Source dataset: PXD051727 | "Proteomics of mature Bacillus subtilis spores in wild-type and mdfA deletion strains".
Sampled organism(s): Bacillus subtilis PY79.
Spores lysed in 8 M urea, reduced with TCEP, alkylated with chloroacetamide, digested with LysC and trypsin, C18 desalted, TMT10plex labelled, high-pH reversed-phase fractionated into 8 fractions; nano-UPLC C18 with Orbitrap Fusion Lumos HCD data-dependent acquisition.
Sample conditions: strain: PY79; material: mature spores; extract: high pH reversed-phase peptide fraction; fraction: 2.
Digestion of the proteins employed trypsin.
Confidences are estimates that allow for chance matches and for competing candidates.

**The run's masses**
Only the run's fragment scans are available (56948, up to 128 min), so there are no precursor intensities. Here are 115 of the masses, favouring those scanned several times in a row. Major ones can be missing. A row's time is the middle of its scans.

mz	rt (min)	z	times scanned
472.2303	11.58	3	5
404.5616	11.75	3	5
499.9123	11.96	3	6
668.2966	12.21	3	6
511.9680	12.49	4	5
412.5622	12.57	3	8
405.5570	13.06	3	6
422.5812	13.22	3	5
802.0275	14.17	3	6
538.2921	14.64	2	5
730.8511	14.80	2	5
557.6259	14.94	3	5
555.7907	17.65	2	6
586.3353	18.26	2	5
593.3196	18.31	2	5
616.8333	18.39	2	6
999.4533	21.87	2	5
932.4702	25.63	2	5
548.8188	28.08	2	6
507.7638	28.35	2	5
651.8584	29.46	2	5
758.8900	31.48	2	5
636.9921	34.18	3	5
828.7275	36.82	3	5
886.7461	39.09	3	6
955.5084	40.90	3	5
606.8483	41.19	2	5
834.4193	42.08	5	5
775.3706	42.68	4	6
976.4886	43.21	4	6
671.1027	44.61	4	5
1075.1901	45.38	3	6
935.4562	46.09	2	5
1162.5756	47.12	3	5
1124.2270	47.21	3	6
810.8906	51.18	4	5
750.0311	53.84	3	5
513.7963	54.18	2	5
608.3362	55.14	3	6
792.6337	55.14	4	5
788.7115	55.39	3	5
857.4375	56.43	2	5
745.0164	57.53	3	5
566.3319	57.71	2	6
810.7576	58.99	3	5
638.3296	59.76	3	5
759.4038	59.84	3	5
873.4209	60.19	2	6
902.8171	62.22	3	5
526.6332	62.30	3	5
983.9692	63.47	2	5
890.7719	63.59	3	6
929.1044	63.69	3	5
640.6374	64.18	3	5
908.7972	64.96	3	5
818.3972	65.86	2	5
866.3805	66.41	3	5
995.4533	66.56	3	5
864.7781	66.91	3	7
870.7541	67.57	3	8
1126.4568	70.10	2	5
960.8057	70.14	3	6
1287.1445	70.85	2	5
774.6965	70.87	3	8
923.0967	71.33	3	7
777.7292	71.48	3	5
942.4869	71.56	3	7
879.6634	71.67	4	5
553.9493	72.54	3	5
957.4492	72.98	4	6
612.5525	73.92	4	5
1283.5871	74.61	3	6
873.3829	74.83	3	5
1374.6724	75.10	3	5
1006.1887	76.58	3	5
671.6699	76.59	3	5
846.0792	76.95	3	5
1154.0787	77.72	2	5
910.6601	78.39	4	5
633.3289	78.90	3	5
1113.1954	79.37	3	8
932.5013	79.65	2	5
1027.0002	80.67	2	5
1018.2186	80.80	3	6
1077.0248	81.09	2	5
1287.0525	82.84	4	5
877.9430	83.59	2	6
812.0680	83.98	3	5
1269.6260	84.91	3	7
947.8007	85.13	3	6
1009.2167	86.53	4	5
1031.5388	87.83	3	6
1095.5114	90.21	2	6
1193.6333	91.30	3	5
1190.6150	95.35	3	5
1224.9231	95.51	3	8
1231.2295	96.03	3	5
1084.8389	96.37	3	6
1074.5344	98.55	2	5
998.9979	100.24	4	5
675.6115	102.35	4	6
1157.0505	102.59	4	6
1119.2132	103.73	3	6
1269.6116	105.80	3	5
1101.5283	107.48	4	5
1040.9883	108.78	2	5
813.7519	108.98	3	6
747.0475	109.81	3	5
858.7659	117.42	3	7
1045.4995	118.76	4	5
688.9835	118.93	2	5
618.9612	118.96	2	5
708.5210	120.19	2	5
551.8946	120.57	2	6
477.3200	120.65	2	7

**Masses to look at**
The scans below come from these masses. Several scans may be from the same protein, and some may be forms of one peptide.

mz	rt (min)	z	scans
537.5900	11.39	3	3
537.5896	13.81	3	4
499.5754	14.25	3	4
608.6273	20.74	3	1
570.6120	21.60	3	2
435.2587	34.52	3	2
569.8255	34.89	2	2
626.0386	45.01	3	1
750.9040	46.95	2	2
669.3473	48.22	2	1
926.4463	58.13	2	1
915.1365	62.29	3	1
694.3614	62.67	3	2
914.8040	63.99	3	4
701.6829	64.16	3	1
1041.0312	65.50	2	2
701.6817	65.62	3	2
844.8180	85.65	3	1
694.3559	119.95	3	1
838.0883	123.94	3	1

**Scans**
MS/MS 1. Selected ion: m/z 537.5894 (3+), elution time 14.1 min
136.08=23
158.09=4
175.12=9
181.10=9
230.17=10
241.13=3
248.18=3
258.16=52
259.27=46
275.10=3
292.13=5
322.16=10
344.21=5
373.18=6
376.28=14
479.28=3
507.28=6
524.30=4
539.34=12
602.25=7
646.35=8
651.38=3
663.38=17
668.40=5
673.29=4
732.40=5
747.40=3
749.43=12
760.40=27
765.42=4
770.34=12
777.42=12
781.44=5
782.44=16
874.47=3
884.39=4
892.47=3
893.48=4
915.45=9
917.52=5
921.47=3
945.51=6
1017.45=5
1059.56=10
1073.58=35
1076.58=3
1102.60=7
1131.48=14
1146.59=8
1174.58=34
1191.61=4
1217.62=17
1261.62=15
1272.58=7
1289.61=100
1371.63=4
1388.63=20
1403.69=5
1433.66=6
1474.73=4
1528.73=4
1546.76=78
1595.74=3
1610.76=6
Sequences that fit:
- [TMT6plex]-NYRNPANDDM[Oxidation]R [0.99]
Protein: Probable spore germination lipoprotein YhcN (yhcN, P54598)
Peak annotations: b_9 (1289.61), y_2-CH4SO (258.16), b_8 (1174.58), b_4-NH3 (760.40), Y immonium (136.08), b_3 (663.38), a_9 (1261.62), b_4 (777.42), a_4 (749.43), y_7-CH4SO (770.34), y_2 (322.16), tag ion (230.17), b_7 (1059.56), y_1 (175.12), b_3-NH3 (646.35), a_8 (1146.59), y_5-CH4SO (602.25), b_9-NH3 (1272.58), y_3-CH4SO (373.18), b_6 (945.51), b_2 (507.28), prec (1610.76), b_1 (344.21), a_6 (917.52), y_8-CH4SO (884.39), y_6-CH4SO (673.29), y_1-NH3 (158.09), b_5 (874.47), a_2 (479.28)

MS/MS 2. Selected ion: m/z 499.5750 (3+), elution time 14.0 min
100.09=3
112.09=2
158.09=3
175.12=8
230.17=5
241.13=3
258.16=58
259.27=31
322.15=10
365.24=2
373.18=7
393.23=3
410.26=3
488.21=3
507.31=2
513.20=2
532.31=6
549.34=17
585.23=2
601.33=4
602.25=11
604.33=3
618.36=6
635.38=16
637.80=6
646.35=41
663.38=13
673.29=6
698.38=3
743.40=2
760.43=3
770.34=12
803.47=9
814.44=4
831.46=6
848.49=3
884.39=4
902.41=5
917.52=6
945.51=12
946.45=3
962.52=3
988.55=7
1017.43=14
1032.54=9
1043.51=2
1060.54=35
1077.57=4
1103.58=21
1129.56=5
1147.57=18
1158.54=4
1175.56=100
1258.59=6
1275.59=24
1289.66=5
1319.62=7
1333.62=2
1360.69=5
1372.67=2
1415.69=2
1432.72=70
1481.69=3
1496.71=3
Against scan 1, this peptide measures about 114.04 Da lighter. Recurring here: scan 1's y_1 and y_2. Shifted by that mass: scan 1's b_2 to 393.23 (b_1 here), b_3 to 549.34 (b_2 here), b_4 to 663.38 (b_3 here), b_5 to 760.43 (b_4 here), b_6 to 831.46 (b_5 here).
Sequences that fit:
- [TMT6plex]-YRNPANDDM[Oxidation]R [0.99]
Protein: Probable spore germination lipoprotein YhcN (yhcN, P54598)
Peak annotations: b_8 (1175.56), y_2-CH4SO (258.16), b_3-NH3 (646.35), b_7 (1060.54), a_8 (1147.57), b_2 (549.34), a_3 (635.38), b_3 (663.38), y_7-CH4SO (770.34), b_6 (945.51), y_5-CH4SO (602.25), y_2 (322.15), a_7 (1032.54), a_5 (803.47), y_1 (175.12), y_3-CH4SO (373.18), a_6 (917.52), b_2-NH3 (532.31), y_6-CH4SO (673.29), b_5 (831.46), tag ion (230.17), b_8-NH3 (1158.54), b_5-NH3 (814.44), y_8-CH4SO (884.39), y_1-NH3 (158.09), b_1 (393.23), prec (1496.71), y_4-CH4SO (488.21), b_4 (760.43), a_1 (365.24), b_7-NH3 (1043.51), internal-PANDD (513.20), b_4-NH3 (743.40), R-NH3 immonium (112.09)

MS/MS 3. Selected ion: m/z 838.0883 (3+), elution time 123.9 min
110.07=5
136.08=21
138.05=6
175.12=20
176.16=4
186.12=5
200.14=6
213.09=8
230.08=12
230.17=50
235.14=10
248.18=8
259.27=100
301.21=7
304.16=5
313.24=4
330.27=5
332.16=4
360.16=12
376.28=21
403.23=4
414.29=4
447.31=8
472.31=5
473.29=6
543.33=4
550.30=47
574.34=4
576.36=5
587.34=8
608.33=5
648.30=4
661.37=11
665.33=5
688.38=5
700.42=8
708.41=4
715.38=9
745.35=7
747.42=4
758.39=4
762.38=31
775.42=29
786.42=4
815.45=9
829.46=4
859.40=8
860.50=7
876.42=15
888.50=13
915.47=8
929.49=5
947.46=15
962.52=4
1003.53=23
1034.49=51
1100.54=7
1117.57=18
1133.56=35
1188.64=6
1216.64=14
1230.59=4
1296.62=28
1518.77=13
Sequences that fit:
- STDK[TMT6plex]NIDNVYVSANPDFVER [0.99]
Protein: Probable spore germination lipoprotein YhcN (yhcN, P54598)
Peak annotations: y_9 (1034.49), tag ion (230.17), y_4 (550.30), y_10 (1133.56), y_6 (762.38), b_5 (775.42), y_11 (1296.62), b_7 (1003.53), Y immonium (136.08), y_1 (175.12), b_8 (1117.57), y_8 (947.46), y_7 (876.42), b_9 (1216.64), b_6 (888.50), internal-PDF (360.16), internal-DN (230.08), b_4 (661.37), internal-DK[TMT6plex]N (587.34), internal-DK[TMT6plex]NI (700.42), b_15-H2O^2+ (915.47), y_7-NH3 (859.40), internal-PD (213.09), y_6-NH3 (745.35), b_8-NH3 (1100.54), a_6 (860.50), a_9 (1188.64), internal-DK[TMT6plex] (473.29), internal-TDK[TMT6plex]N (688.38), y_2 (304.16), y_5 (665.33), internal-K[TMT6plex]N (472.31), b_5-NH3 (758.39), y_5-NH3 (648.30), a_5 (747.42), y_3 (403.23), internal-TDK[TMT6plex] (574.34)

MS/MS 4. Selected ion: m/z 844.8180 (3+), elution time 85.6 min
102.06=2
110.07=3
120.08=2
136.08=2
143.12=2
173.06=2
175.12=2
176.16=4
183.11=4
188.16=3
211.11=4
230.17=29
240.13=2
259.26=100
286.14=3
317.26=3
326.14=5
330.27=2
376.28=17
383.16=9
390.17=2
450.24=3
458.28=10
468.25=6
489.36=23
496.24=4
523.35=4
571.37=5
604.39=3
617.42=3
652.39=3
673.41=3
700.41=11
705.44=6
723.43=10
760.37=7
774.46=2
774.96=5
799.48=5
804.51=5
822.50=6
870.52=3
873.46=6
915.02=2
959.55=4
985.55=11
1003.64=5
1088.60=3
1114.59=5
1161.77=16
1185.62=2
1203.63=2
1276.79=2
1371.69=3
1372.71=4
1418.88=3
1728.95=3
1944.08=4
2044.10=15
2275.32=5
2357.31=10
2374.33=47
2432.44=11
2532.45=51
Sequences that fit:
- [TMT6plex]-K[Succinyl]LEVADEAADK[TMT6plex]VTDLK[TMT6plex] [0.90]
Protein: Probable spore germination lipoprotein YhcN (yhcN, P54598)
Peak annotations: prec (2532.45), tag ion (230.17), y_2 (489.36), y_1 (376.28), y_6 (1161.77), b_14 (2044.10), b_6 (985.55), b_3 (700.41), b_1 (458.28), y_4 (705.44), b_4 (799.48), y_5 (804.51), b_2 (571.37), b_7 (1114.59), y_14-H2O (1944.08), b_10 isotope (1372.71), y_9 (1418.88), internal-DK[TMT6plex]VT (673.41), y_3 (604.39), b_5 (870.52), b_10 (1371.69), b_11 (1728.95), internal-VAD (286.14), y_10^2+ (774.46), y_7 (1276.79), b_8 (1185.62), E immonium (102.06)

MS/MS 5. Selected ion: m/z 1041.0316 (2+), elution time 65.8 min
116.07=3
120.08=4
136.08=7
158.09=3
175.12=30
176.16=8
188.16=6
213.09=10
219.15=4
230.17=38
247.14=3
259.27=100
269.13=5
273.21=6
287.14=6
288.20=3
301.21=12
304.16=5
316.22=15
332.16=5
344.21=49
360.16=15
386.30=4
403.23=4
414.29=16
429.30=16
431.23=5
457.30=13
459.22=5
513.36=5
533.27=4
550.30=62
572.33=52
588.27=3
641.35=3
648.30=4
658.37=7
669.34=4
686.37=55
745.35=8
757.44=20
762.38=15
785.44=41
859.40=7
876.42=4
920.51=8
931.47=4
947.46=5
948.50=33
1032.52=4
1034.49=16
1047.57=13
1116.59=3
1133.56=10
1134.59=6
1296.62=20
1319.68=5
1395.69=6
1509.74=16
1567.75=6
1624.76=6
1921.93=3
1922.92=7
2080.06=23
Against scan 3, this peptide measures about 431.19 Da lighter. Shared peaks include scan 3's y_3, y_4, y_6, y_7, y_8, y_9, y_10 and y_11. Shifted by that mass: scan 3's b_5 to 344.21 (b_1 here), b_6 to 457.30 (b_2 here), b_7 to 572.33 (b_3 here), b_8 to 686.37 (b_4 here), b_9 to 785.44 (b_5 here).
Sequences that fit:
- [TMT6plex]-NIDNVYVSANPDFVER [0.99]
Protein: Probable spore germination lipoprotein YhcN (yhcN, P54598)
Peak annotations: y_4 (550.30), b_4 (686.37), b_3 (572.33), b_1 (344.21), b_5 (785.44), tag ion (230.17), b_6 (948.50), y_1 (175.12), a_5 (757.44), y_11 (1296.62), y_9 (1034.49), y_13 (1509.74), a_2 (429.30), internal-PDF (360.16), a_1 (316.22), y_6 (762.38), b_7 (1047.57), b_2 (457.30), internal-PD (213.09), y_10 (1133.56), y_6-NH3 (745.35), a_6 (920.51), y_7-NH3 (859.40), Y immonium (136.08), a_4 (658.37), b_8 (1134.59), y_12 (1395.69), y_14 (1624.76), y_2-NH3 (287.14), y_8 (947.46), internal-PDFV (459.22), b_10 (1319.68), y_2 (304.16), b_6-NH3 (931.47), y_7 (876.42), b_4-NH3 (669.34), F immonium (120.08), y_5-NH3 (648.30), internal-FV-CO (219.15), y_4-NH3 (533.27), prec-NH3^2+ (1032.52), y_3 (403.23), y_1-NH3 (158.09), internal-PDFVE (588.27), b_8-H2O (1116.59), internal-FV (247.14)

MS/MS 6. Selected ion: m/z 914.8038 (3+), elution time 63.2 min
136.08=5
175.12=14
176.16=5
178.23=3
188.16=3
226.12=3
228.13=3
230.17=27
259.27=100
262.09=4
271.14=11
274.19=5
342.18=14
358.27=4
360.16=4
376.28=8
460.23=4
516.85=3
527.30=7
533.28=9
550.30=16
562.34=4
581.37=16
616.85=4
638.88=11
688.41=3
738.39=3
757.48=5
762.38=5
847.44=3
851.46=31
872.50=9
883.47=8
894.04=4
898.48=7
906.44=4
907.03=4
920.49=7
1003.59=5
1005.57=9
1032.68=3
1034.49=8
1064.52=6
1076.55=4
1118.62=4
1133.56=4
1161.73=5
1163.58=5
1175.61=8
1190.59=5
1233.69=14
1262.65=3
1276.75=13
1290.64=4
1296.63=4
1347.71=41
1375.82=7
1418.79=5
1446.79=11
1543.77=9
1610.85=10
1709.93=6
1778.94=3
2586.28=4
Compared with scan 3, this peptide measures about 230.15 Da heavier. The peaks in common include scan 3's y_1, y_4, y_6, y_9, y_10 and y_11. Moved by the same mass: that scan's b_5 to 1005.57, b_7 to 1233.69, b_9 to 1446.79.
Sequences that fit:
- [TMT6plex]-STDK[TMT6plex]N[Deamidated]IDNVYVSANPDFVER [0.80]
- [TMT6plex]-STDK[TMT6plex]NIDN[Deamidated]VYVSANPDFVER [0.15]
The peaks do not settle the modification site.
Protein: Probable spore germination lipoprotein YhcN (yhcN, P54598)
Peak annotations, taking the likeliest candidate: tag ion (230.17), y_4 (550.30), b_7 (1233.69), y_1 (175.12), b_9 (1446.79), b_3 (533.28), b_5 (1005.57), y_9 (1034.49), b_12^2+ (898.48), y_6 (762.38), Y immonium (136.08), a_9 (1418.79), y_11 (1296.63), y_10 (1133.56), internal-PDF (360.16)

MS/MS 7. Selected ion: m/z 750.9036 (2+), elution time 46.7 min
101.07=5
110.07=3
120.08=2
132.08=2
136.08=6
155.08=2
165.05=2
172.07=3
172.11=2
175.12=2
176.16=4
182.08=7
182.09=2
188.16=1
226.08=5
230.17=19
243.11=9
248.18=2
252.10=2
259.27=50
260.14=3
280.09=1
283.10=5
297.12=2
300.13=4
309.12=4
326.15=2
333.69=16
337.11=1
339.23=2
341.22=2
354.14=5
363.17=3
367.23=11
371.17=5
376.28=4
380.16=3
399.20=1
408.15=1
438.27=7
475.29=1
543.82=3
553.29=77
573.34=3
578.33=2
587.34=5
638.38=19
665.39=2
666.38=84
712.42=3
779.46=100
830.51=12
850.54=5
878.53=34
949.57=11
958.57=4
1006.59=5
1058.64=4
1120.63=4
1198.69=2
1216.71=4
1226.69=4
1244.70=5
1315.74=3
Sequences that fit:
- [TMT6plex]-HADIIVAGNQAY [0.99]
Protein: Probable spore germination lipoprotein YhcN (yhcN, P54598)
Peak annotations: b_5 (779.46), b_4 (666.38), b_3 (553.29), b_6 (878.53), a_4 (638.38), tag ion (230.17), b_1 (367.23), b_7 (949.57), internal-NQ (243.11), b_2 (438.27), y_1 (182.08), Y immonium (136.08), a_6 (850.54), b_8 (1006.59), Q immonium (101.07), internal-AGNQ (371.17), b_9 (1120.63), internal-GNQ (300.13), H immonium (110.07), internal-GN (172.07), y_3-H2O (363.17), internal-IVAG (341.22), a_1 (339.23), b_7^2+ (475.29)

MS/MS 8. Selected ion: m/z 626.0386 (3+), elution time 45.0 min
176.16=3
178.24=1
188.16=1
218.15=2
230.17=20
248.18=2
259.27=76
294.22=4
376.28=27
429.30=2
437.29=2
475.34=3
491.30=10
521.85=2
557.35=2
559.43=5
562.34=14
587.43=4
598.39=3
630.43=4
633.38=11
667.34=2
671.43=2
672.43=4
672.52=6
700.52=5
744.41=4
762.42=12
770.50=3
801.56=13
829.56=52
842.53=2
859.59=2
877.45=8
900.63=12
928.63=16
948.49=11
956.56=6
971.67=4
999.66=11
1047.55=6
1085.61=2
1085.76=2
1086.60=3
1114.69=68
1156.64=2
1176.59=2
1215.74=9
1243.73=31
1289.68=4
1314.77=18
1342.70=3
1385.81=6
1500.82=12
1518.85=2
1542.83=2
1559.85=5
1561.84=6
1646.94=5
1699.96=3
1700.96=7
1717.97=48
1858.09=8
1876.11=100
Sequences that fit:
- [TMT6plex]-K[TMT6plex]LEVADEAADK[TMT6plex] [0.99]
Protein: Probable spore germination lipoprotein YhcN (yhcN, P54598)
Peak annotations: prec (1876.11), b_6 (1114.69), b_3 (829.56), b_7 (1243.73), y_1 (376.28), tag ion (230.17), b_8 (1314.77), b_4 (928.63), y_3 (562.34), a_3 (801.56), b_10 (1500.82), y_5 (762.42), a_4 (900.63), y_4 (633.38), b_5 (999.66), y_7 (948.49), y_2 (491.30), a_7 (1215.74), y_6 (877.45), b_9 (1385.81), a_2 (672.52), y_8 (1047.55), b_2 (700.52), a_1 (559.43), y_5-H2O (744.41), a_5 (971.67), b_1 (587.43), b_1^2+ (294.22), y_10 (1289.68), y_9 (1176.59)

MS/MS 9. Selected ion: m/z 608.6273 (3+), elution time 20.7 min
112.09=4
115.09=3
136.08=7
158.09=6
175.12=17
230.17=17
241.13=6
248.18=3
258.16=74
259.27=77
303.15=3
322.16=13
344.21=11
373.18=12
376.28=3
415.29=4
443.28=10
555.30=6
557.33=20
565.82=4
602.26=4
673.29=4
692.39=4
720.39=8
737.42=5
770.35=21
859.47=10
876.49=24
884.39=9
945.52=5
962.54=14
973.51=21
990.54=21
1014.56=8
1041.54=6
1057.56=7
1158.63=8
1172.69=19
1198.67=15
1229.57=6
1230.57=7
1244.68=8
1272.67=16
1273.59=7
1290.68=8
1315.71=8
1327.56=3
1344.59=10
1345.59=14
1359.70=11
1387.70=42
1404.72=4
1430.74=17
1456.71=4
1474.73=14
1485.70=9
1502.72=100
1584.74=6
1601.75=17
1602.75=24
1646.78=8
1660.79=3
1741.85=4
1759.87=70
Compared with scan 1, this peptide measures about 213.11 Da heavier. The peaks in common include that scan's b_1, y_1 and y_2. Moved by the same mass: that scan's b_2 to 720.39 (b_4 here), b_3 to 876.49 (b_5 here), b_4 to 990.54 (b_6 here), b_6 to 1158.63 (b_8 here), b_7 to 1272.67 (b_9 here).
Sequences that fit:
- [TMT6plex]-NVNYRNPANDDM[Oxidation]R [0.99]
Protein: Probable spore germination lipoprotein YhcN (yhcN, P54598)
Peak annotations: b_11 (1502.72), y_2-CH4SO (258.16), b_10 (1387.70), b_5 (876.49), b_6-NH3 (973.51), b_6 (990.54), y_7-CH4SO (770.35), b_3 (557.33), tag ion (230.17), y_1 (175.12), b_9 (1272.67), a_6 (962.54), a_11 (1474.73), y_2 (322.16), y_3-CH4SO (373.18), b_1 (344.21), a_10 (1359.70), b_5-NH3 (859.47), b_2 (443.28), b_11-NH3 (1485.70), y_8-CH4SO (884.39), b_4 (720.39), a_9 (1244.68), b_8 (1158.63), Y immonium (136.08), y_1-NH3 (158.09), a_4 (692.39), y_6-CH4SO (673.29), R-NH3 immonium (112.09), y_5-CH4SO (602.26), a_2 (415.29)

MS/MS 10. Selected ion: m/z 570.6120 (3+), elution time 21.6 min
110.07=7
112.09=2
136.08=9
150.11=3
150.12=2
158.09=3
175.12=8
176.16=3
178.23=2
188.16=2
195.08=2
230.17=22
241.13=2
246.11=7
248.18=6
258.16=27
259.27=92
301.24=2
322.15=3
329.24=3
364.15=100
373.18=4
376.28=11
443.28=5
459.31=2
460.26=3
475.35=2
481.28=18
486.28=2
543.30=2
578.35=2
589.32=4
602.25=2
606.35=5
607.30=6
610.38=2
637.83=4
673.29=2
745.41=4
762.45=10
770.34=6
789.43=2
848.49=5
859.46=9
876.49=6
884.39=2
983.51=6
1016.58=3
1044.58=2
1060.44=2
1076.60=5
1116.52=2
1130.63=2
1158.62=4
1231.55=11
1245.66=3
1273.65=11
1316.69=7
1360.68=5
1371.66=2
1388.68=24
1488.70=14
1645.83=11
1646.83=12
Against scan 1, this peptide measures about 99.07 Da heavier. The peaks in common include that scan's y_1 and y_2. Moved by the same mass: scan 1's b_1 to 443.28 (b_2 here), b_2 to 606.35 (b_3 here), b_3 to 762.45 (b_4 here), b_4 to 876.49 (b_5 here), b_6 to 1044.58 (b_7 here).
Sequences that fit:
- [TMT6plex]-VNYRNPANDDM[Oxidation]R [0.99]
Protein: Probable spore germination lipoprotein YhcN (yhcN, P54598)
Peak annotations: y_2-CH4SO (258.16), b_10 (1388.68), tag ion (230.17), b_9 (1273.65), b_4 (762.45), b_5-NH3 (859.46), Y immonium (136.08), y_1 (175.12), y_7-CH4SO (770.34), b_5 (876.49), a_10 (1360.68), a_5 (848.49), b_2 (443.28), b_3 (606.35), b_4-NH3 (745.41), y_3-CH4SO (373.18), b_3-NH3 (589.32), b_8 (1158.62), a_7 (1016.58), y_2 (322.15), b_1 (329.24), a_9 (1245.66), y_1-NH3 (158.09), a_3 (578.35), y_8-CH4SO (884.39), a_1 (301.24), b_10-NH3 (1371.66), y_5-CH4SO (602.25), y_6-CH4SO (673.29), b_7 (1044.58), R-NH3 immonium (112.09), a_8 (1130.63)

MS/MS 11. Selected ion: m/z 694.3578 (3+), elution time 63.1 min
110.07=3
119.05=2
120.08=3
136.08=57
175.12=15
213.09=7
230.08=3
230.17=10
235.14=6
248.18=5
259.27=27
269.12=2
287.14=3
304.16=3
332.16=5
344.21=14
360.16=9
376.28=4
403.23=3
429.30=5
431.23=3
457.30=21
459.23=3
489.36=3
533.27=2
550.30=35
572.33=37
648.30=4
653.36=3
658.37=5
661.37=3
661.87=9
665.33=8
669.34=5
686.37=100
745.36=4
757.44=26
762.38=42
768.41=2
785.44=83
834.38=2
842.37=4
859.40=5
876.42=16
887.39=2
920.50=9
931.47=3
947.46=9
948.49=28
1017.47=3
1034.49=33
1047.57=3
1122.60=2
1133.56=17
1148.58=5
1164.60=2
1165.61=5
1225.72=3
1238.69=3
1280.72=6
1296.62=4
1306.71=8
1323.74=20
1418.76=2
Same neutral mass as scan 5, in a different charge state, but 3 min earlier. Shared peaks include scan 5's y_3, y_4, y_6, y_7, y_8, y_9, y_10 and y_11.
Sequences that fit:
- [TMT6plex]-NIDNVYVSANPDFVER [0.99]
Protein: Probable spore germination lipoprotein YhcN (yhcN, P54598)
Peak annotations: b_4 (686.37), b_5 (785.44), Y immonium (136.08), y_6 (762.38), b_3 (572.33), y_4 (550.30), y_9 (1034.49), b_6 (948.49), a_5 (757.44), b_2 (457.30), y_10 (1133.56), y_7 (876.42), y_1 (175.12), b_1 (344.21), tag ion (230.17), internal-PDF (360.16), y_8 (947.46), a_6 (920.50), y_5 (665.33), internal-PD (213.09), y_7-NH3 (859.40), b_4-NH3 (669.34), a_4 (658.37), a_2 (429.30), y_11 (1296.62), y_5-NH3 (648.30), y_6-NH3 (745.36), b_7 (1047.57), internal-DN (230.08), y_3 (403.23), y_2-NH3 (287.14), F immonium (120.08), y_9-NH3 (1017.47), y_2 (304.16), internal-PDFV (459.23), b_6-NH3 (931.47), b_5-NH3 (768.41), y_4-NH3 (533.27)

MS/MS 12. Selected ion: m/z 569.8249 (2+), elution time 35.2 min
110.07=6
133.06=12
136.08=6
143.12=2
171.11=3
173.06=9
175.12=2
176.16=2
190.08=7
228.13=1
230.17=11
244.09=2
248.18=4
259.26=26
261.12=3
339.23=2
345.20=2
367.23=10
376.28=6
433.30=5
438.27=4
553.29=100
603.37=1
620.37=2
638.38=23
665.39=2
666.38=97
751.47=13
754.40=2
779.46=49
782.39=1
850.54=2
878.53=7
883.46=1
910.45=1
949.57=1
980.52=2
Compared with scan 7, this peptide measures about 362.16 Da lighter. The peaks in common include scan 7's b_1, b_2, b_3, b_4, b_5, b_6 and b_7.
Sequences that fit:
- [TMT6plex]-HADIIVAGN [0.99]
Protein: Probable spore germination lipoprotein YhcN (yhcN, P54598)
Peak annotations: b_3 (553.29), b_4 (666.38), b_5 (779.46), a_4 (638.38), a_5 (751.47), y_1 (133.06), tag ion (230.17), b_1 (367.23), y_2-NH3 (173.06), y_2 (190.08), b_6 (878.53), H immonium (110.07), b_2 (438.27), y_3 (261.12), internal-VA (171.11), internal-VA-CO (143.12), y_3-NH3 (244.09), a_1 (339.23), a_6 (850.54), b_7 (949.57), internal-VAG (228.13)

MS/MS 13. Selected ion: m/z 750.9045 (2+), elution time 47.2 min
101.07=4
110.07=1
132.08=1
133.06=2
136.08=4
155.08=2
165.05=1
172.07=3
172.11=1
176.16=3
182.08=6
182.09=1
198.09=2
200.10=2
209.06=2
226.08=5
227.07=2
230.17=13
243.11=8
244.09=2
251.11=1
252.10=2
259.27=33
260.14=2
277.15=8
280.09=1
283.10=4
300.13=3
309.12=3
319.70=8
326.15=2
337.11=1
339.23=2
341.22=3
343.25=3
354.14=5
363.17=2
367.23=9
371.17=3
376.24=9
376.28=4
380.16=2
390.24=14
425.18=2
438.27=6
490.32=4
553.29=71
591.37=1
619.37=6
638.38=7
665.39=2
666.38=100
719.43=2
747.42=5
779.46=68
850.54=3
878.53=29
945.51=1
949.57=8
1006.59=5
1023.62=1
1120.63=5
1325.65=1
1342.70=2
Same precursor as scan 7. The peaks in common include scan 7's b_3, b_4, b_5, b_6, b_7, b_8, b_9 and y_1.
Sequences that fit:
- [TMT6plex]-HADIIVAGNQAY [0.99]
Protein: Probable spore germination lipoprotein YhcN (yhcN, P54598)
Peak annotations: b_4 (666.38), b_3 (553.29), b_5 (779.46), b_6 (878.53), tag ion (230.17), b_1 (367.23), internal-NQ (243.11), b_7 (949.57), a_4 (638.38), b_2 (438.27), y_1 (182.08), b_9 (1120.63), b_8 (1006.59), Y immonium (136.08), Q immonium (101.07), a_6 (850.54), internal-GNQ (300.13), internal-GN (172.07), internal-AGNQ (371.17), internal-IVAG (341.22), y_3-H2O (363.17), a_1 (339.23), internal-QA (200.10), internal-QA-CO (172.11), H immonium (110.07)

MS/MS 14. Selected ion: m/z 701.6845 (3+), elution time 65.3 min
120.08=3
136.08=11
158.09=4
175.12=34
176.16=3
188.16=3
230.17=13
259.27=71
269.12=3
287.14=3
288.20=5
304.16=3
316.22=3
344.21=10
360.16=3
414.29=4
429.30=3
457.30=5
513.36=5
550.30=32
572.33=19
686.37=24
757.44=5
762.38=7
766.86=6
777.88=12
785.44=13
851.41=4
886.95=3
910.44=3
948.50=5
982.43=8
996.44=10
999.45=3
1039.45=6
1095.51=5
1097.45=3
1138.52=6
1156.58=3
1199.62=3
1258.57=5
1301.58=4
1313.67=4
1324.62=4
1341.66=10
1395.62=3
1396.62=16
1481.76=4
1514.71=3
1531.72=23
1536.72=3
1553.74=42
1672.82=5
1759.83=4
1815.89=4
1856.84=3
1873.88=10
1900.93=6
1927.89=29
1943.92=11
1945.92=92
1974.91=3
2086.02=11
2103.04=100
Sequences that fit: no reliable match

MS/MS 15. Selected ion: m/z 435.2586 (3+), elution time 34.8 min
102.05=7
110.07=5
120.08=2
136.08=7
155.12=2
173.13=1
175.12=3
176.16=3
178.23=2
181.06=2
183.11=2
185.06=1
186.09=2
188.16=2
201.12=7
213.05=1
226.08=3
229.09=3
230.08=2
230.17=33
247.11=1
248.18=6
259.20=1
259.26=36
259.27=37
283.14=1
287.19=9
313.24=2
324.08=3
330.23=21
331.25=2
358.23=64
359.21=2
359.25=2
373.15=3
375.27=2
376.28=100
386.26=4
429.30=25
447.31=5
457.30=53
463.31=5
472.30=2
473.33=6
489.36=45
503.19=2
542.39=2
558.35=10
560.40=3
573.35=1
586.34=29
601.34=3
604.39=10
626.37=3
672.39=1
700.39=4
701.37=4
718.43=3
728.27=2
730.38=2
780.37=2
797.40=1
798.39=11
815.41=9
Sequences that fit:
- [TMT6plex]-GAVENN[Deamidated]LK[TMT6plex] [0.99]
Protein: Probable spore germination lipoprotein YhcN (yhcN, P54598)
Peak annotations: y_1 (376.28), b_2 (358.23), b_3 (457.30), y_2 (489.36), tag ion (230.17), b_4 (586.34), a_3 (429.30), a_2 (330.23), b_6-NH3 (798.39), a_4 (558.35), y_3 (604.39), b_1 (287.19), b_6 (815.41), E immonium (102.05), b_5 (700.39), y_4 (718.43), internal-NN[Deamidated] (230.08), y_1-NH3 (359.25), a_1 (259.20), a_5 (672.39), b_6-H2O (797.40)

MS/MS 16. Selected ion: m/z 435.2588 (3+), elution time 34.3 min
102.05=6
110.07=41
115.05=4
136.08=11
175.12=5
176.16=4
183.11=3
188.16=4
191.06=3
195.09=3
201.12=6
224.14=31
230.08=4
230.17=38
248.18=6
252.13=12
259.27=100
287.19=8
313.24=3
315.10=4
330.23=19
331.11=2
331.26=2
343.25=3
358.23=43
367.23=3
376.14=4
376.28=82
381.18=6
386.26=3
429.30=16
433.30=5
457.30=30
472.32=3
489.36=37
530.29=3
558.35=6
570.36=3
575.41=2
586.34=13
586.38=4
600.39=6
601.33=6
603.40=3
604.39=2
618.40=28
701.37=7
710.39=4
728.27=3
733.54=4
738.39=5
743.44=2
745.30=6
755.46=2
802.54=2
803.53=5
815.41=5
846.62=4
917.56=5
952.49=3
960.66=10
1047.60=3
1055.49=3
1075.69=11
The same precursor as scan 15. A modification may sit on another residue here, which would move the fragments between the two sites. Recurring here: scan 15's b_1, b_2, b_3, b_4, b_6, y_1 and y_2.
Sequences that fit:
- [TMT6plex]-GAVEN[Deamidated]NLK[TMT6plex] [0.90]
- [TMT6plex]-GAVENN[Deamidated]LK[TMT6plex] [0.05]
The peaks do not settle the modification site.
Protein: Probable spore germination lipoprotein YhcN (yhcN, P54598)
Peak annotations, taking the likeliest candidate: y_1 (376.28), b_2 (358.23), tag ion (230.17), y_2 (489.36), b_3 (457.30), a_2 (330.23), a_3 (429.30), b_4 (586.34), b_1 (287.19), b_5 (701.37), E immonium (102.05), a_4 (558.35), b_6 (815.41), y_3-NH3 (586.38), y_3 (603.40)

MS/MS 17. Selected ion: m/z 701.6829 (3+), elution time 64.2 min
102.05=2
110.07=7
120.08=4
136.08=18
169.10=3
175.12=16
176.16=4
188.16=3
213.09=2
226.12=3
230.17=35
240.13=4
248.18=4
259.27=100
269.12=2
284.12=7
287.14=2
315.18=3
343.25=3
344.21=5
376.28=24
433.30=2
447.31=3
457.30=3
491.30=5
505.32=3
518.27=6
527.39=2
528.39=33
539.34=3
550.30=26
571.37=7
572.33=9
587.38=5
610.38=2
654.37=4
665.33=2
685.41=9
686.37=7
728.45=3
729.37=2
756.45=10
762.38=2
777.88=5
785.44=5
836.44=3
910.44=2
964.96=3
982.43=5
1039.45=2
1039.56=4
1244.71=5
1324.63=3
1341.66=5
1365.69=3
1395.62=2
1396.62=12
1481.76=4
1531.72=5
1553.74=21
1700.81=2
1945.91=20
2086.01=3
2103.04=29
Sequences that fit: none found

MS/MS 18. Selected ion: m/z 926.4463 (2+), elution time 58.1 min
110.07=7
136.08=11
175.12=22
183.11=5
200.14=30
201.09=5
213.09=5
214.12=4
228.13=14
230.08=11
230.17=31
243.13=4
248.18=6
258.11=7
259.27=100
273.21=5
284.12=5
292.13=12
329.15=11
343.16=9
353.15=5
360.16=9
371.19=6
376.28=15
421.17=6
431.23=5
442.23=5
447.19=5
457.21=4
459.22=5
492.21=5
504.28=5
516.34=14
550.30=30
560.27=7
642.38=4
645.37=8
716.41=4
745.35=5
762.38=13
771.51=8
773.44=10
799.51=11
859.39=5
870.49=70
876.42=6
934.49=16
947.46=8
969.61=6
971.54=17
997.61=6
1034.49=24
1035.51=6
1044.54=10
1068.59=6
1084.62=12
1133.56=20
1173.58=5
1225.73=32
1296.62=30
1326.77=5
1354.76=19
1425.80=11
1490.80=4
Relative to scan 5, this peptide measures about 229.17 Da lighter. The peaks in common include scan 5's y_1, y_4, y_6, y_7, y_8, y_9, y_10 and y_11. Moved by the same mass: that scan's b_2 to 228.13, b_3 to 343.16, b_4 to 457.21.
Sequences that fit:
- NIDNVYVSANPDFVER [0.99]
Protein: Probable spore germination lipoprotein YhcN (yhcN, P54598)
Peak annotations: a_2 (200.14), y_4 (550.30), y_11 (1296.62), y_9 (1034.49), y_1 (175.12), y_10 (1133.56), b_2 (228.13), y_6 (762.38), Y immonium (136.08), internal-DNV (329.15), internal-PDF (360.16), b_3 (343.16), y_8 (947.46), y_7 (876.42), internal-IDNV (442.23), internal-DNVY (492.21), internal-PDFV (459.22), y_6-NH3 (745.35), y_7-NH3 (859.39), b_4 (457.21)

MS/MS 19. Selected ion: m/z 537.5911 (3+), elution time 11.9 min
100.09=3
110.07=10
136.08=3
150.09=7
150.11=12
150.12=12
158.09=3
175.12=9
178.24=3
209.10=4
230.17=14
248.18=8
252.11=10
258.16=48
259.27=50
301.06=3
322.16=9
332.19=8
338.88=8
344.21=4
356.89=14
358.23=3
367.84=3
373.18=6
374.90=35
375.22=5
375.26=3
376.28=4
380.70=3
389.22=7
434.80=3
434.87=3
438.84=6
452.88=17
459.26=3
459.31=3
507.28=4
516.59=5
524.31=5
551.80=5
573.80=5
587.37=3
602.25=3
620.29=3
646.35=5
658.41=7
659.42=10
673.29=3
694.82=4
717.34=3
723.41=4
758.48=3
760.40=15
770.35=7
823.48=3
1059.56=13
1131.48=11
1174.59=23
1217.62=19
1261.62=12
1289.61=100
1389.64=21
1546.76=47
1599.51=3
The same precursor as scan 1, but 2 min earlier. Shared peaks include scan 1's b_1, b_2, b_7, b_8, b_9, y_1 and y_2.
Sequences that fit:
- [TMT6plex]-NYRNPANDDM[Oxidation]R [0.99]
Protein: Probable spore germination lipoprotein YhcN (yhcN, P54598)
Peak annotations: b_9 (1289.61), y_2-CH4SO (258.16), b_8 (1174.59), b_4-NH3 (760.40), tag ion (230.17), b_7 (1059.56), a_9 (1261.62), y_2 (322.16), y_1 (175.12), b_3^2+ (332.19), y_7-CH4SO (770.35), b_4^2+ (389.22), y_3-CH4SO (373.18), b_3-NH3 (646.35), b_1 (344.21), b_2 (507.28), b_4-NH3^2+ (380.70), Y immonium (136.08), y_1-NH3 (158.09), y_5-CH4SO (602.25), y_6-CH4SO (673.29)

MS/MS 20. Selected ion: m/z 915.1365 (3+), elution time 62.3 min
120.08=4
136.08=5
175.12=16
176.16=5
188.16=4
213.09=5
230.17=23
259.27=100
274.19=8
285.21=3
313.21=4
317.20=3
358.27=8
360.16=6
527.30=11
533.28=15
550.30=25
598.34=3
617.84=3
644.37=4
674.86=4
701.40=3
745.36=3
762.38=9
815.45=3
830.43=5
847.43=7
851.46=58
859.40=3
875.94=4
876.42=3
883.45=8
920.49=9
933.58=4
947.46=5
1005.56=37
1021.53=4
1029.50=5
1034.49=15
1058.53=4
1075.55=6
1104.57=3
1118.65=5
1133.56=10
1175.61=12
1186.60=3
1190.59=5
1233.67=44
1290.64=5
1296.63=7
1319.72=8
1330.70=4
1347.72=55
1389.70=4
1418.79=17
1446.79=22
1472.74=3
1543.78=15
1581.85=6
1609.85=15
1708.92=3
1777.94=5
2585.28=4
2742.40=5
Sequences that fit:
- [TMT6plex]-STDK[TMT6plex]N[Deamidated]IDNVYVSANPDFVER at M+1 [0.90]
Protein: Probable spore germination lipoprotein YhcN (yhcN, P54598)
Peak annotations: b_8 (1347.72), b_7 (1233.67), b_5 (1005.56), y_4 (550.30), tag ion (230.17), b_9 (1446.79), a_9 (1418.79), y_1 (175.12), b_3 (533.28), y_9 (1034.49), b_10 (1609.85), y_10 (1133.56), y_6 (762.38), a_8 (1319.72), y_11 (1296.63), internal-PDF (360.16), a_10 (1581.85), prec (2742.40), b_12-H2O (1777.94), Y immonium (136.08), internal-PD (213.09), y_8 (947.46), b_6 (1118.65), b_8-NH3 (1330.70), F immonium (120.08), y_7 (876.42), internal-DK[TMT6plex]N[Deamidated]I (701.40), b_1 (317.20), y_7-NH3 (859.40), b_11 (1708.92)

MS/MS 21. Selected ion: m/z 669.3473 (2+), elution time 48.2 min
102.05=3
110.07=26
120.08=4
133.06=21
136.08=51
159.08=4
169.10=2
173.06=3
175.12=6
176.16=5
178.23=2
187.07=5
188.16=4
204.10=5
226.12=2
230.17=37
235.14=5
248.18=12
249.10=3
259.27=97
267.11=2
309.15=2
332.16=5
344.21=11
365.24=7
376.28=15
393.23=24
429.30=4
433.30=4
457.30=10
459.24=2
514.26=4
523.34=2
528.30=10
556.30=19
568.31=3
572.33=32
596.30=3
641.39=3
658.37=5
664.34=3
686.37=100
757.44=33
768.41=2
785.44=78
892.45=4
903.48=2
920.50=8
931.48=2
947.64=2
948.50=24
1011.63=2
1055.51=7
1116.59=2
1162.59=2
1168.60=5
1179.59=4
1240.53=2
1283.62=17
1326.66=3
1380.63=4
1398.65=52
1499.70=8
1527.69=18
Relative to scan 5, this peptide measures about 743.37 Da lighter. Recurring here: that scan's b_1, b_2, b_3, b_4, b_5 and b_6. Shifted by that mass: scan 5's y_8 to 204.10 (y_2 here).
Sequences that fit:
- [TMT6plex]-NIDNVYVSAN [0.99]
Protein: Probable spore germination lipoprotein YhcN (yhcN, P54598)
Peak annotations: b_4 (686.37), b_5 (785.44), Y immonium (136.08), tag ion (230.17), a_5 (757.44), b_3 (572.33), b_6 (948.50), y_1 (133.06), b_1 (344.21), b_2 (457.30), a_6 (920.50), a_4 (658.37), y_2 (204.10), y_2-NH3 (187.07), a_2 (429.30), internal-SA (159.08), b_6-NH3 (931.48), b_8-H2O (1116.59), b_5-NH3 (768.41)

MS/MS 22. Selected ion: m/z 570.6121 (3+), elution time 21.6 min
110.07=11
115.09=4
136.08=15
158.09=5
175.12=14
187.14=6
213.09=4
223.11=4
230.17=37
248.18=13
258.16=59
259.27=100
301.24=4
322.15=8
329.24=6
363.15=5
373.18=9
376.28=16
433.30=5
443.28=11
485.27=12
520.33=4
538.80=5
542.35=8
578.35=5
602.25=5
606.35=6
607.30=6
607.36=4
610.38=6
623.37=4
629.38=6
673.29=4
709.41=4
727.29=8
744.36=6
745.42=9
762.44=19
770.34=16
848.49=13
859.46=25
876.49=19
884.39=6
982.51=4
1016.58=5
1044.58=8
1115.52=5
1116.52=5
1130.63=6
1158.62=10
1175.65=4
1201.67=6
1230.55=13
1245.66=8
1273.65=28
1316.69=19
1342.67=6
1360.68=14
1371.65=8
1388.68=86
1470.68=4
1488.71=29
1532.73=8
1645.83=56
The same precursor as scan 10 and at about the same time. Recurring here: that scan's b_4, b_5, b_7, b_8, b_9, b_10, y_1 and y_2.
Sequences that fit:
- [TMT6plex]-VNYRNPANDDM[Oxidation]R [0.99]
Protein: Probable spore germination lipoprotein YhcN (yhcN, P54598)
Peak annotations: b_10 (1388.68), y_2-CH4SO (258.16), tag ion (230.17), b_9 (1273.65), b_5-NH3 (859.46), b_4 (762.44), b_5 (876.49), y_7-CH4SO (770.34), Y immonium (136.08), y_1 (175.12), a_10 (1360.68), a_5 (848.49), b_2 (443.28), b_8 (1158.62), b_4-NH3 (745.42), y_3-CH4SO (373.18), a_9 (1245.66), b_7 (1044.58), y_2 (322.15), b_10-NH3 (1371.65), b_3 (606.35), a_8 (1130.63), y_8-CH4SO (884.39), b_1 (329.24), y_5-CH4SO (602.25), a_7 (1016.58), y_1-NH3 (158.09), a_3 (578.35), y_6-CH4SO (673.29), a_1 (301.24)

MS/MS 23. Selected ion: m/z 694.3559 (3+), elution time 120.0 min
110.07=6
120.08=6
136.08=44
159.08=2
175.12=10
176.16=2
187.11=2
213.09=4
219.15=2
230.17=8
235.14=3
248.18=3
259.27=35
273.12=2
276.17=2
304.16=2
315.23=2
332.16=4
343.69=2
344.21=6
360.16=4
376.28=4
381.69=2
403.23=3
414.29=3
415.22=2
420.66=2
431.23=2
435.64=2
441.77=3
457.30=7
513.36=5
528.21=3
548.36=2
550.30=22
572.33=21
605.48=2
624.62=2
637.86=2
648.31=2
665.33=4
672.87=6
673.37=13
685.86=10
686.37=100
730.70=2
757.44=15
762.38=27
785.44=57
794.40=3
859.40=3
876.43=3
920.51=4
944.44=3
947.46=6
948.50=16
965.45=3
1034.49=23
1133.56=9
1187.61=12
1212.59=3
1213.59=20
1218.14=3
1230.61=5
The same neutral mass as scan 5, at another charge, but 54 min later. The peaks in common include that scan's y_2, y_3, y_4, y_6, y_7, y_8, y_9 and y_10.
Sequences that fit:
- [TMT6plex]-NIDNVYVSANPDFVER [0.99]
Protein: Probable spore germination lipoprotein YhcN (yhcN, P54598)
Peak annotations: b_4 (686.37), b_5 (785.44), Y immonium (136.08), y_6 (762.38), y_9 (1034.49), y_4 (550.30), b_3 (572.33), b_6 (948.50), a_5 (757.44), y_1 (175.12), y_10 (1133.56), tag ion (230.17), b_2 (457.30), y_8 (947.46), b_1 (344.21), F immonium (120.08), internal-PDF (360.16), internal-PD (213.09), a_6 (920.51), y_5 (665.33), y_7 (876.43), y_7-NH3 (859.40), y_3 (403.23), internal-VS (187.11), y_2 (304.16), internal-SAN (273.12), y_6^2+ (381.69), internal-SA (159.08)

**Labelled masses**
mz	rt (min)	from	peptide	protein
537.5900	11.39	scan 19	[TMT6plex]-NYRNPANDDM[Oxidation]R	yhcN
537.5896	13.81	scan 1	[TMT6plex]-NYRNPANDDM[Oxidation]R	yhcN
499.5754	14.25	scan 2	[TMT6plex]-YRNPANDDM[Oxidation]R	yhcN
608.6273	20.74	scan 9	[TMT6plex]-NVNYRNPANDDM[Oxidation]R	yhcN
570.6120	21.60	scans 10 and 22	[TMT6plex]-VNYRNPANDDM[Oxidation]R	yhcN
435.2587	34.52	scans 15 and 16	[TMT6plex]-GAVENN[Deamidated]LK[TMT6plex]	yhcN
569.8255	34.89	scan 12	[TMT6plex]-HADIIVAGN	yhcN
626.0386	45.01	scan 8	[TMT6plex]-K[TMT6plex]LEVADEAADK[TMT6plex]	yhcN
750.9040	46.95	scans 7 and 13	[TMT6plex]-HADIIVAGNQAY	yhcN
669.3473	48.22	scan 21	[TMT6plex]-NIDNVYVSAN	yhcN
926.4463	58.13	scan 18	NIDNVYVSANPDFVER	yhcN
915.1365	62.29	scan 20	[TMT6plex]-STDK[TMT6plex]N[Deamidated]IDNVYVSANPDFVER at M+1	yhcN
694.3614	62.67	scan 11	[TMT6plex]-NIDNVYVSANPDFVER	yhcN
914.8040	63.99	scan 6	[TMT6plex]-STDK[TMT6plex]N[Deamidated]IDNVYVSANPDFVER (site uncertain)	yhcN
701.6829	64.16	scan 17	no label	-
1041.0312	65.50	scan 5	[TMT6plex]-NIDNVYVSANPDFVER	yhcN
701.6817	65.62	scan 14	no label	-
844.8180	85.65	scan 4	[TMT6plex]-K[Succinyl]LEVADEAADK[TMT6plex]VTDLK[TMT6plex]	yhcN
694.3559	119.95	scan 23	[TMT6plex]-NIDNVYVSANPDFVER	yhcN
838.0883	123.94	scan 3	STDK[TMT6plex]NIDNVYVSANPDFVER	yhcN

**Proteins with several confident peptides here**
- Scans 1, 2, 3, 4, 5, 6, 7, 8, 9, 10, 11, 12, 13, 15, 16, 18, 19, 20, 21, 22 and 23: 12 peptides of Probable spore germination lipoprotein YhcN (yhcN, P54598). These scans cover residues 38-50, 80-95, 99-110, 121-128 and 137-156 of its 189 residues.